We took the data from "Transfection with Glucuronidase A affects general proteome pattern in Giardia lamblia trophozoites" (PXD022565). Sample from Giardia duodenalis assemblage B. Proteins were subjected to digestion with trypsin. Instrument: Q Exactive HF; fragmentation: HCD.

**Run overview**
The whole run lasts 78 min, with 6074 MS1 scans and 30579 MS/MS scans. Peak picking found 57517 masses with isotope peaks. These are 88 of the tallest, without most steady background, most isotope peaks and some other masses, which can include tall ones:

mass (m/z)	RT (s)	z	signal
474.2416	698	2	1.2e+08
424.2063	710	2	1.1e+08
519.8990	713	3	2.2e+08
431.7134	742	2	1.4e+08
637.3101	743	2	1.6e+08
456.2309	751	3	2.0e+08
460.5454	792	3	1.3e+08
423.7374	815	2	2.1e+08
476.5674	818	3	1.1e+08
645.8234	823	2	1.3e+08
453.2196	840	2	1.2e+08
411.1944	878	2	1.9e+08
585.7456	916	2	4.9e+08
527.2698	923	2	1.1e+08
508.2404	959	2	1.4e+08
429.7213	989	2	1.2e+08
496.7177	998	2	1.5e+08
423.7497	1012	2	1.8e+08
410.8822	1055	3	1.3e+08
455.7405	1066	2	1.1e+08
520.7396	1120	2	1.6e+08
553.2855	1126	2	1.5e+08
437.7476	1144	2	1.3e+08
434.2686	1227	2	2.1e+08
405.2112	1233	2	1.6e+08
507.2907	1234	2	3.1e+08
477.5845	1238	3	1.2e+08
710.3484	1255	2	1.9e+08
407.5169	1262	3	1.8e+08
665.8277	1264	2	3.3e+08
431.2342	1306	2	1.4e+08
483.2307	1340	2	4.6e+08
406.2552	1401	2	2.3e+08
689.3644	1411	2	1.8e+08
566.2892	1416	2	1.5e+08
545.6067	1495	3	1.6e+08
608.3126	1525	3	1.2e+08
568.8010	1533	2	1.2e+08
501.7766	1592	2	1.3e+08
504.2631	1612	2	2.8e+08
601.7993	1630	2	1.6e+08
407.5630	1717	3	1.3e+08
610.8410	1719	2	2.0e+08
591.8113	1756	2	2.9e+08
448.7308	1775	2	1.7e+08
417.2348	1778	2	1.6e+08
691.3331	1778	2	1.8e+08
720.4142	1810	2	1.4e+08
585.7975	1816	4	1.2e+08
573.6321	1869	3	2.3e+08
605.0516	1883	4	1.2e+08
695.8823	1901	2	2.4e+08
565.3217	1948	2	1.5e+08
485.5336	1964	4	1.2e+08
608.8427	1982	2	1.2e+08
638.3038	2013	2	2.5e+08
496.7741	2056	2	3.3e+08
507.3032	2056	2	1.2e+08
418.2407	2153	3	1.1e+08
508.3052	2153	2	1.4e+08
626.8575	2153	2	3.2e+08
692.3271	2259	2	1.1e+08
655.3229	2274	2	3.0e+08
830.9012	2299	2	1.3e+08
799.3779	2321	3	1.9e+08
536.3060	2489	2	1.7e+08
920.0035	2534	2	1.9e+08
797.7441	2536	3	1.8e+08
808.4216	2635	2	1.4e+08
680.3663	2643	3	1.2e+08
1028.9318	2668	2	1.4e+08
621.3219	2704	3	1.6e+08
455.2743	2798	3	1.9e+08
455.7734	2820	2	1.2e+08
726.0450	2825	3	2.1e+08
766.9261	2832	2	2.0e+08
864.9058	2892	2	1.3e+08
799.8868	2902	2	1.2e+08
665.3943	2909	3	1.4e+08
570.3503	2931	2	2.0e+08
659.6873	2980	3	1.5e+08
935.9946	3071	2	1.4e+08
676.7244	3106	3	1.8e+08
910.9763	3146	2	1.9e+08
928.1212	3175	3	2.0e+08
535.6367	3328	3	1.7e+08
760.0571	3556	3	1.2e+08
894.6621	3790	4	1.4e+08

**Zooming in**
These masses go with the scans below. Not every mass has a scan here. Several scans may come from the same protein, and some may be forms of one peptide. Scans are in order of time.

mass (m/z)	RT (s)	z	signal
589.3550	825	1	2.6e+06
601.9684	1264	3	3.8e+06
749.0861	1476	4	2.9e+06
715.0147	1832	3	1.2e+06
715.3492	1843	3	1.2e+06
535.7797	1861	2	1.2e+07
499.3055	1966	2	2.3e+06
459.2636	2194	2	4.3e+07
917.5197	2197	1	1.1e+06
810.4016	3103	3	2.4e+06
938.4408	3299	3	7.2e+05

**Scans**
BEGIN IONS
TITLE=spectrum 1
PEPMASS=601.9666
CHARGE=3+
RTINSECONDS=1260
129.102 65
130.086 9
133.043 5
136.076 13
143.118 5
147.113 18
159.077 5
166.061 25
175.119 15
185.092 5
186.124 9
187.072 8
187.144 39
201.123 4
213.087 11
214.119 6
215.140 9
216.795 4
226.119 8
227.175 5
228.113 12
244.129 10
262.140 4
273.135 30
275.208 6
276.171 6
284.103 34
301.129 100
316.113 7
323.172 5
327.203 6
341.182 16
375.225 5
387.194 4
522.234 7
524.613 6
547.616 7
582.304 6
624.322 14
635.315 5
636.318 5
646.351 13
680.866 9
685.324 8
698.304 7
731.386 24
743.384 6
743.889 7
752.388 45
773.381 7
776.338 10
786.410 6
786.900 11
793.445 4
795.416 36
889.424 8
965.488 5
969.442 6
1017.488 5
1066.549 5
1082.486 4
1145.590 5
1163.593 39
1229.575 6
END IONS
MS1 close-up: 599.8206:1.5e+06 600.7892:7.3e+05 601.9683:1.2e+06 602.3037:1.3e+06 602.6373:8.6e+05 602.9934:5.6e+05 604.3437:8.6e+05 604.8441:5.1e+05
Assigned peaks:
301.129 b2+
129.102 y1-H2O+
752.388 y13++
1163.593 y10+
273.135 a2+
147.113 y1+
341.182 internal-PDK
646.351 y11++
136.076 imm(Y)
130.086 y1-NH3+
743.889 y13-H2O++ iso1
547.616 y14+++
327.203 internal-KPT
275.208 y2+
582.304 y10++
743.384 y13-H2O++
965.488 y8+
1145.590 y10-H2O+
1066.549 y9+
793.445 y6+
Candidates, best first:
1. YHPDKPTGDEELFKK [secure, 99%]

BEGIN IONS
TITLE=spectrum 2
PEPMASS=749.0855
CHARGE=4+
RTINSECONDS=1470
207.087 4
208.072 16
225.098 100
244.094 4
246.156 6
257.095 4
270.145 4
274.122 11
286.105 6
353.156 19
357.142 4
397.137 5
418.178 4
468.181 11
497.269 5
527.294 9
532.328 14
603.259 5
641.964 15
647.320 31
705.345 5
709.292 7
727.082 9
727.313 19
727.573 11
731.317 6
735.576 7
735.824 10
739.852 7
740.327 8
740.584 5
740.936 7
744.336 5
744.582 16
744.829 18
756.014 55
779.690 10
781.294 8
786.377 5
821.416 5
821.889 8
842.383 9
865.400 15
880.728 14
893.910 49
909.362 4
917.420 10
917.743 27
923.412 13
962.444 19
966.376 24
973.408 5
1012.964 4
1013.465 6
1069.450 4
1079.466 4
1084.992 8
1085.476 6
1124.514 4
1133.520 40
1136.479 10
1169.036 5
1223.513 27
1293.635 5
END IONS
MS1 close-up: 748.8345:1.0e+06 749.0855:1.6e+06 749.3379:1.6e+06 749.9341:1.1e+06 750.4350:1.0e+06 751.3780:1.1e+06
Assigned peaks:
225.098 b2+
756.014 y21+++
893.910 y16++
1133.520 y21++
647.320 y11++
962.444 y17++
353.156 b3+
744.829 parent-NH3++++ iso1
744.582 parent-NH3++++
865.400 y15++
641.964 y17+++
880.728 y25+++
923.412 y26+++
468.181 b4+
779.690 y22+++
527.294 y5+
727.082 y27++++
842.383 y24+++
1084.992 y20++
821.889 y14++
709.292 b7-H2O+
1013.465 y18++ iso1
786.377 y13++
1293.635 y11+
744.336 parent-H2O++++
497.269 y8++
1169.036 y22++
1124.514 y21-H2O++
207.087 b2-H2O+
270.145 internal-TAP
1069.450 b11+
244.094 internal-QD
1012.964 y18++
Candidates, best first:
1. SHQDSTAPGSTHGSAYDGNEFYRPPTGR picked at isotope +1 [secure, 99%]

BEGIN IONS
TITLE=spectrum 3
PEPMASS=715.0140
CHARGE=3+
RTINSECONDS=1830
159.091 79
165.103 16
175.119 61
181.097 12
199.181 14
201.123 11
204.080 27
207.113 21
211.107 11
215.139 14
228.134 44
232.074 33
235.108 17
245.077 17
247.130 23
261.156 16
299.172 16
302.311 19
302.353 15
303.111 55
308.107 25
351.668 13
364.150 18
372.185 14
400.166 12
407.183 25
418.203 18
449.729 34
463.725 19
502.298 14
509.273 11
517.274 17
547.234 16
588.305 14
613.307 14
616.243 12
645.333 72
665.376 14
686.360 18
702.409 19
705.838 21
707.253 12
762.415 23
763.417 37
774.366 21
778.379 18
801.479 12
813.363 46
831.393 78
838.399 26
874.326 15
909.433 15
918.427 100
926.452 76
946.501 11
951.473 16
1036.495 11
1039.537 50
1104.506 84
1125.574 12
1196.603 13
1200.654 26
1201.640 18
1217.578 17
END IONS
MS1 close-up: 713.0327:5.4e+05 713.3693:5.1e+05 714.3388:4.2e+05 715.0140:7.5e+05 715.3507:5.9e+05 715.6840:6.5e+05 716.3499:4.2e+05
Assigned peaks:
918.427 y9+
1104.506 y10+
159.091 imm(W)
831.393 y8+
926.452 b7+
645.333 y6+
175.119 y1+
1039.537 b8+
813.363 b6+
228.134 internal-VQ
407.183 b6++
774.366 y7+
463.725 b7++
778.379 b13++
418.203 y3+
517.274 y4+
1217.578 y11+
299.172 internal-AVQ
909.433 b7-NH3+
613.307 b9++
588.305 y5+
Candidates, best first:
1. YQQHQQIIWSGEGAVQDR [secure, 99%]

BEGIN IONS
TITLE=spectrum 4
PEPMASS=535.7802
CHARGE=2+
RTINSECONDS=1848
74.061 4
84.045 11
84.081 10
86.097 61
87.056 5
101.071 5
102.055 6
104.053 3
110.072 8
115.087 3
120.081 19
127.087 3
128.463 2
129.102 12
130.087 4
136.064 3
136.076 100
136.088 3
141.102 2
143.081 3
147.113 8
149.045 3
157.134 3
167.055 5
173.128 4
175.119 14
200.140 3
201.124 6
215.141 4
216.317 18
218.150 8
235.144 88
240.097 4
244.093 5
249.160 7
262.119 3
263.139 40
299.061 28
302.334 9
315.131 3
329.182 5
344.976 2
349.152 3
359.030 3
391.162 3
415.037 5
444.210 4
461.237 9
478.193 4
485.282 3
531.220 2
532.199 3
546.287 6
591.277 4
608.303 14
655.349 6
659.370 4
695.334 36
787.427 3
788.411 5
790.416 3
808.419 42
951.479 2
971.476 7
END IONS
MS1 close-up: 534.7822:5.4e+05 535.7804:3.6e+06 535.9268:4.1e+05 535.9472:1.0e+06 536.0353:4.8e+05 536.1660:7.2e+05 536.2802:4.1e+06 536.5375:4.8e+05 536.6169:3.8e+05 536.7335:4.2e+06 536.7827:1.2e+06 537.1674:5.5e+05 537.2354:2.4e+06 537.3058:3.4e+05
Assigned peaks:
136.076 imm(Y)
235.144 a2+
86.097 imm(L/I)
808.419 y7+
263.139 b2+
695.334 y6+
120.081 imm(F)
608.303 y5+
129.102 y1-H2O+
84.045 imm(E-H2O)
84.081 imm(K-NH3)
461.237 y4+
218.150 y2+
147.113 y1+
971.476 y8+
102.055 imm(E)
201.124 y2-NH3+
244.093 internal-NE
87.056 imm(N)
329.182 y3-H2O+
478.193 internal-SFNE
130.087 y1-NH3+
444.210 y4-NH3+
591.277 y5-NH3+
200.140 y2-H2O+
315.131 internal-NEA
391.162 internal-FNE
790.416 y7-H2O+
349.152 internal-SFN
262.119 internal-FN
Candidates, best first:
1. VYISFNEAK [secure, 99%]

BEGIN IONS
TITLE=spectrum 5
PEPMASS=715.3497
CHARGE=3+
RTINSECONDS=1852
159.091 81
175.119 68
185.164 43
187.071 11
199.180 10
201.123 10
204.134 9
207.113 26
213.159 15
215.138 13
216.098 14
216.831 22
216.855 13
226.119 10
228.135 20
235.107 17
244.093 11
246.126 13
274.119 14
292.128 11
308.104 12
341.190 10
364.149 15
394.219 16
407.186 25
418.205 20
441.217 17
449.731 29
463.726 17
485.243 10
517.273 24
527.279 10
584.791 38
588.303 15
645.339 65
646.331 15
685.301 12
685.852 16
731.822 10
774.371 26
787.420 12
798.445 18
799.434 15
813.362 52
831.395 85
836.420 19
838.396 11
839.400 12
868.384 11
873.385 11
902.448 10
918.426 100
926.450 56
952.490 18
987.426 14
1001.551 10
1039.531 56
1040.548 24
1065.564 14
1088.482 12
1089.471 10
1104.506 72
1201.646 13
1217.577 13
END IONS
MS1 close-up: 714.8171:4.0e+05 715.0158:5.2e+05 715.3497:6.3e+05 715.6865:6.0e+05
Assigned peaks:
918.426 y9+
831.395 y8+
159.091 imm(W)
1104.506 y10+
175.119 y1+
645.339 y6+
1039.531 b8+
926.450 b7+
813.362 b6+
774.371 y7+
407.186 b6++
517.273 y4+
418.205 y3+
228.135 internal-VQ
463.726 b7++
588.303 y5+
274.119 b2-H2O+
216.098 internal-QD-CO
1217.577 y11+
685.301 b5+
244.093 internal-QD
292.128 b2+
187.071 internal-GE
Candidates, best first:
1. YQQHQQIIWSGEGAVQDR picked at isotope +1 [secure, 99%]

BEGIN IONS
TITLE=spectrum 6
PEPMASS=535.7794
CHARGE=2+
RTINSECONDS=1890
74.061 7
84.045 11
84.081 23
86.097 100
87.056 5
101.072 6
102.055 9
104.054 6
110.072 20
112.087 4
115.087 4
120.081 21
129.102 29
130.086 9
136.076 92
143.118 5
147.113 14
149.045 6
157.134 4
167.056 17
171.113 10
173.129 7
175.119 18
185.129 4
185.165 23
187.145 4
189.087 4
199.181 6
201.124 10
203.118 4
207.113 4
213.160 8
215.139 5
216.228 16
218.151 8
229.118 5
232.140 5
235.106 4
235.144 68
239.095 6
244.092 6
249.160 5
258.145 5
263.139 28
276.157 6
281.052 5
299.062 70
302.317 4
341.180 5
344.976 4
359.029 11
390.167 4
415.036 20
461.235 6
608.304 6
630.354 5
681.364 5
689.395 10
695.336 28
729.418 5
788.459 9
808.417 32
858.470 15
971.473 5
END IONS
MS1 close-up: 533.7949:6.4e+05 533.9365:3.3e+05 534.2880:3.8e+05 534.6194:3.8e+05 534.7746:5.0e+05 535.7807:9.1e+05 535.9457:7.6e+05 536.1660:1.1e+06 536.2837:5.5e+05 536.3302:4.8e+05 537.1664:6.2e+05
The same precursor as scan 4. Recurring here: scan 4's b2+, y1+, y2+, y4+, y5+, y6+ and y7+.
Assigned peaks:
86.097 imm(L/I)
136.076 imm(Y)
235.144 a2+
808.417 y7+
129.102 y1-H2O+
695.336 y6+
263.139 b2+
84.081 imm(K-NH3)
120.081 imm(F)
147.113 y1+
84.045 imm(E-H2O)
201.124 y2-NH3+
102.055 imm(E)
130.086 y1-NH3+
218.151 y2+
608.304 y5+
244.092 internal-NE
461.235 y4+
87.056 imm(N)
207.113 internal-SF-CO
235.106 internal-SF
Candidates, best first:
1. VYISFNEAK [secure, 99%]

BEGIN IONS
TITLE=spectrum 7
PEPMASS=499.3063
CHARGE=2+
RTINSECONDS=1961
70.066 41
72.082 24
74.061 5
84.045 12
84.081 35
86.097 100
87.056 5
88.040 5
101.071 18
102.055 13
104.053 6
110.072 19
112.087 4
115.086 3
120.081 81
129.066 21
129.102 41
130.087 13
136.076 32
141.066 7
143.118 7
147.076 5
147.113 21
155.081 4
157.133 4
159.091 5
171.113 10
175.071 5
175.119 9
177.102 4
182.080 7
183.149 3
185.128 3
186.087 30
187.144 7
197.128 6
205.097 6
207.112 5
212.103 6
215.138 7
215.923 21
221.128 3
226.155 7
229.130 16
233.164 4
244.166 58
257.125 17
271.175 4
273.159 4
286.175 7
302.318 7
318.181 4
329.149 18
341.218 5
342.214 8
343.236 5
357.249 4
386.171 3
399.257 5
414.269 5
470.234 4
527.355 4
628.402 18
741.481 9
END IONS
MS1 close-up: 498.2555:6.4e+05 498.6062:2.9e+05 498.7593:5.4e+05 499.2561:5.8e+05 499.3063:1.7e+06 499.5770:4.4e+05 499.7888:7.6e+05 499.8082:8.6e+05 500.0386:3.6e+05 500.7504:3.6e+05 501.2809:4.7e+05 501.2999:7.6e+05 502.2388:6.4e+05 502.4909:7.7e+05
Assigned peaks:
86.097 imm(L/I)
244.166 y2+
129.102 y1-H2O+
70.066 imm(P)
84.081 imm(K-NH3)
186.087 b3+
72.082 imm(V)
129.066 b2+
147.113 y1+
101.071 a2+
628.402 y6+
257.125 b4+
229.130 a4+
130.087 y1-NH3+
171.113 internal-AV
741.481 y7+
143.118 internal-AV-CO
226.155 y2-H2O+
286.175 internal-ALT
187.144 internal-LT-CO
215.138 internal-LT
197.128 internal-VP
399.257 internal-ALTL
74.061 imm(T)
414.269 y4+
343.236 y3+
157.133 internal-AL-CO
527.355 y5+
185.128 internal-AL
Candidates, best first:
1. AGGALTLAVPK [secure, 99%]

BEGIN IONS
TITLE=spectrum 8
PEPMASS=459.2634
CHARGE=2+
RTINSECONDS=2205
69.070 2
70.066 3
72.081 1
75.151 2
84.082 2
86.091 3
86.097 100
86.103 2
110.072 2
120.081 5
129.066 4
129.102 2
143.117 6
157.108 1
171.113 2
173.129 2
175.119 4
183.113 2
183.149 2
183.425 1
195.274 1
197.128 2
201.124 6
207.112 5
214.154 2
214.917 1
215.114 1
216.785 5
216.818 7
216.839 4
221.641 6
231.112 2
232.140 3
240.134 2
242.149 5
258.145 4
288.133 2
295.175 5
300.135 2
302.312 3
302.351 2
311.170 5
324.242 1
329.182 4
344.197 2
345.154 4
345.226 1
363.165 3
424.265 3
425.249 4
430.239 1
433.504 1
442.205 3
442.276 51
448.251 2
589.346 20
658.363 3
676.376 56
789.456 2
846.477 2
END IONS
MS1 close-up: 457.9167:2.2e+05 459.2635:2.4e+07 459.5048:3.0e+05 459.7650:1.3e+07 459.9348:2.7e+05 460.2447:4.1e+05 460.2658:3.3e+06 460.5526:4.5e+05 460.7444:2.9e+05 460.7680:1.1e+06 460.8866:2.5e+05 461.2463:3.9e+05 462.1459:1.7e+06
Assigned peaks:
86.097 imm(L/I)
676.376 y6+
442.276 y4+
589.346 y5+
221.641 y4++
201.124 internal-IS
143.117 internal-GI-CO
120.081 imm(F)
242.149 b3+
311.170 b4-H2O+
295.175 y5++
175.119 y1+
425.249 y4-NH3+
258.145 internal-GIS
329.182 b4+
129.066 b2+
232.140 y2+
658.363 y6-H2O+
424.265 y4-H2O+
70.066 imm(P)
171.113 internal-GI
240.134 internal-GIS-H2O
846.477 y8+
183.113 internal-IS-H2O
789.456 y7+
173.129 internal-IS-CO
214.154 a3+
345.226 y3+
215.114 y2-NH3+
157.108 y1-H2O+
Candidates, best first:
1. AGISFPIGR [secure, 99%]
Protein: Histone H2A (QR46_1957, A0A132NVC9)

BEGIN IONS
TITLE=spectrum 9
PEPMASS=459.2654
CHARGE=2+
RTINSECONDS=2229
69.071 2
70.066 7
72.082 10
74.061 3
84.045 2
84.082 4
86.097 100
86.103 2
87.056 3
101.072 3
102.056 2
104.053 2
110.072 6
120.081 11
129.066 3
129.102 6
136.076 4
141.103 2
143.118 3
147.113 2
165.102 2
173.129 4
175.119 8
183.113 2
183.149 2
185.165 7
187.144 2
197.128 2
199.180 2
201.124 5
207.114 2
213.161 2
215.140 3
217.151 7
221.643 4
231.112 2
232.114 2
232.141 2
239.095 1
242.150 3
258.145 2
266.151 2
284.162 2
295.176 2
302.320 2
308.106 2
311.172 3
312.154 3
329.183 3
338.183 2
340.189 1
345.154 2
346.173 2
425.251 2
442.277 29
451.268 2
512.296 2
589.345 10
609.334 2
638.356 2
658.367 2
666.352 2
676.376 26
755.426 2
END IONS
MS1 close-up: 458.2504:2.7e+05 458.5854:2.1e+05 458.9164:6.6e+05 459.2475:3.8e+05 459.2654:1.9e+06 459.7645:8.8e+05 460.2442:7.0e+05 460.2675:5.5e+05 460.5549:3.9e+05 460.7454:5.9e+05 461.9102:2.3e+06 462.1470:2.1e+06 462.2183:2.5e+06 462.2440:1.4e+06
Same precursor as scan 8 and at about the same time. Recurring here: that scan's b4+, y1+, y2+, y4+, y4++, y5+, y5++ and y6+.
Assigned peaks:
86.097 imm(L/I)
442.277 y4+
676.376 y6+
120.081 imm(F)
589.345 y5+
175.119 y1+
70.066 imm(P)
201.124 internal-IS
173.129 internal-IS-CO
221.643 y4++
129.066 b2+
311.172 b4-H2O+
242.150 b3+
329.183 b4+
101.072 a2+
295.176 y5++
425.251 y4-NH3+
232.141 y2+
658.367 y6-H2O+
183.113 internal-IS-H2O
258.145 internal-GIS
Candidates, best first:
1. AGISFPIGR [secure, 99%]
Protein: Histone H2A (QR46_1957, A0A132NVC9)

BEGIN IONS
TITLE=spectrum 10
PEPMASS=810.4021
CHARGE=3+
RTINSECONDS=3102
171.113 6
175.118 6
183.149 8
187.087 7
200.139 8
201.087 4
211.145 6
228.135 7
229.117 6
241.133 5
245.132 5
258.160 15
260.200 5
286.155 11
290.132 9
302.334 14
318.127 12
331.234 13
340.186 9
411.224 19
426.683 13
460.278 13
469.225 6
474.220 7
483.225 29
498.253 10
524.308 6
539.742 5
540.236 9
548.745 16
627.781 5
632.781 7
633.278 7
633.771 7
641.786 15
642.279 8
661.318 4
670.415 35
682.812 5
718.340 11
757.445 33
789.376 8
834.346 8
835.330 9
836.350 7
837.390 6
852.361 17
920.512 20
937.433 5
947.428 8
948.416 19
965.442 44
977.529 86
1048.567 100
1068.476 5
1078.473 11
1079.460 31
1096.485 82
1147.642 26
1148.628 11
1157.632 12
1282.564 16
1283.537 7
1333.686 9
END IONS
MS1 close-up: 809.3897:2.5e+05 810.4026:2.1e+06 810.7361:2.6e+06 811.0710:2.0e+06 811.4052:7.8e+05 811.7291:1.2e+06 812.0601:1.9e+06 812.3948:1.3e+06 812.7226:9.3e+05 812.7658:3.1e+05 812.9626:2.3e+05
Assigned peaks:
1048.567 y10+
977.529 y9+
1096.485 b10+
965.442 b9+
670.415 y6+
757.445 y7+
1079.460 b10-NH3+
483.225 b9++
1147.642 y11+
920.512 y8+
948.416 b9-NH3+
411.224 internal-PIEA
852.361 b8+
1282.564 b11+
548.745 b10++
641.786 b11++
258.160 internal-WV-CO
460.278 y4+
331.234 y3+
426.683 b8++
318.127 internal-MW
286.155 internal-WV
1078.473 b10-H2O+
835.330 b8-NH3+
290.132 internal-MW-CO
540.236 b10-NH3++
340.186 internal-PIE
947.428 b9-H2O+
834.346 b8-H2O+
183.149 internal-PI-CO
228.135 internal-VAG
474.220 b9-H2O++
633.278 b11-NH3++
632.781 b11-H2O++
211.145 internal-PI
524.308 internal-PIEAI
171.113 internal-VA
260.200 y2+
539.742 b10-H2O++
682.812 b12-NH3++
245.132 internal-LM
201.087 internal-EA
Candidates, best first:
1. QDNHGQTALMWVAGYSPIEAIK [secure, 99%]

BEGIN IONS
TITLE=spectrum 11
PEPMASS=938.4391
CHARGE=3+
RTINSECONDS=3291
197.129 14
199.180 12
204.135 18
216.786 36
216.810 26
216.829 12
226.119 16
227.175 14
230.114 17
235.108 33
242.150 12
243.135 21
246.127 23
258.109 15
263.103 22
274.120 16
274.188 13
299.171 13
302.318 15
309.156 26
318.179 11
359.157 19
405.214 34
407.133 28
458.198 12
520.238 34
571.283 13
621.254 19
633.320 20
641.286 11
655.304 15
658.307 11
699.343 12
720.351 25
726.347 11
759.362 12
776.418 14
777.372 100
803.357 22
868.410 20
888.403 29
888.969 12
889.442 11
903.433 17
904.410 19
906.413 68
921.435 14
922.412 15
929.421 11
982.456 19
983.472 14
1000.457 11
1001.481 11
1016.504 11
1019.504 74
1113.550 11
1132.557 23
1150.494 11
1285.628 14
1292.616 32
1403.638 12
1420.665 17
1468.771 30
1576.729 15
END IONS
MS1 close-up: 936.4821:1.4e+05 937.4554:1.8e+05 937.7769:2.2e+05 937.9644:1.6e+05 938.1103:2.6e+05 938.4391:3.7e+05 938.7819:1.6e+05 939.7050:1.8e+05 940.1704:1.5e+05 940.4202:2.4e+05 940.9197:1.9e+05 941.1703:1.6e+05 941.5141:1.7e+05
Assigned peaks:
777.372 y8+
1019.504 y10+
906.413 y9+
405.214 y4+
520.238 y5+
235.108 a2+
1292.616 y12+
888.403 y9-H2O+
720.351 y7+
246.127 internal-C[Carbamidomethyl]I-CO
263.103 b2+
803.357 b7-H2O+
243.135 internal-LE
633.320 y6+
621.254 b5+
359.157 internal-TQE
904.410 b8-H2O+
204.135 y2+
230.114 internal-TQ
1420.665 y13+
274.120 internal-C[Carbamidomethyl]I
258.109 internal-QE
922.412 b8+
227.175 internal-IL
759.362 y8-H2O+
1403.638 y13-NH3+
199.180 internal-IL-CO
242.150 internal-QI
458.198 internal-TNNQ
318.179 y3+
1001.481 y10-H2O+
1150.494 b10+
Candidates, best first:
1. DFTQESLTNNQIQC[Carbamidomethyl]ILEGSLDSNGK picked at isotope +2 [uncertain, 55%]
2. DFTQESLTNNQ[Deamidated]IQC[Carbamidomethyl]ILEGSLDSNGK picked at isotope +1 [outside chance, 20%]
3. DFTQESLTNN[Deamidated]QIQC[Carbamidomethyl]ILEGSLDSNGK picked at isotope +1 [outside chance, 15%]
4. DFTQESLTN[Deamidated]NQIQC[Carbamidomethyl]ILEGSLDSNGK picked at isotope +1 [outside chance, 10%]

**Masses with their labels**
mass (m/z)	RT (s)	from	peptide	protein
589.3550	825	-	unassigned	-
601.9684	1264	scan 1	YHPDKPTGDEELFKK	-
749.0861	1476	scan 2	SHQDSTAPGSTHGSAYDGNEFYRPPTGR picked at isotope +1	-
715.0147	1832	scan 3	YQQHQQIIWSGEGAVQDR	-
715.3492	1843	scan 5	YQQHQQIIWSGEGAVQDR picked at isotope +1	-
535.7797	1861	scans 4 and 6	VYISFNEAK	-
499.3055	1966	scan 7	AGGALTLAVPK	-
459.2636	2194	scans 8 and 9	AGISFPIGR	Histone H2A (A0A132NVC9)
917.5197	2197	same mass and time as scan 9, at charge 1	AGISFPIGR	Histone H2A (A0A132NVC9)
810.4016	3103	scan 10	QDNHGQTALMWVAGYSPIEAIK	-
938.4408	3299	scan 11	DFTQESLTNNQIQC[Carbamidomethyl]ILEGSLDSNGK picked at isotope +2 (uncertain)	-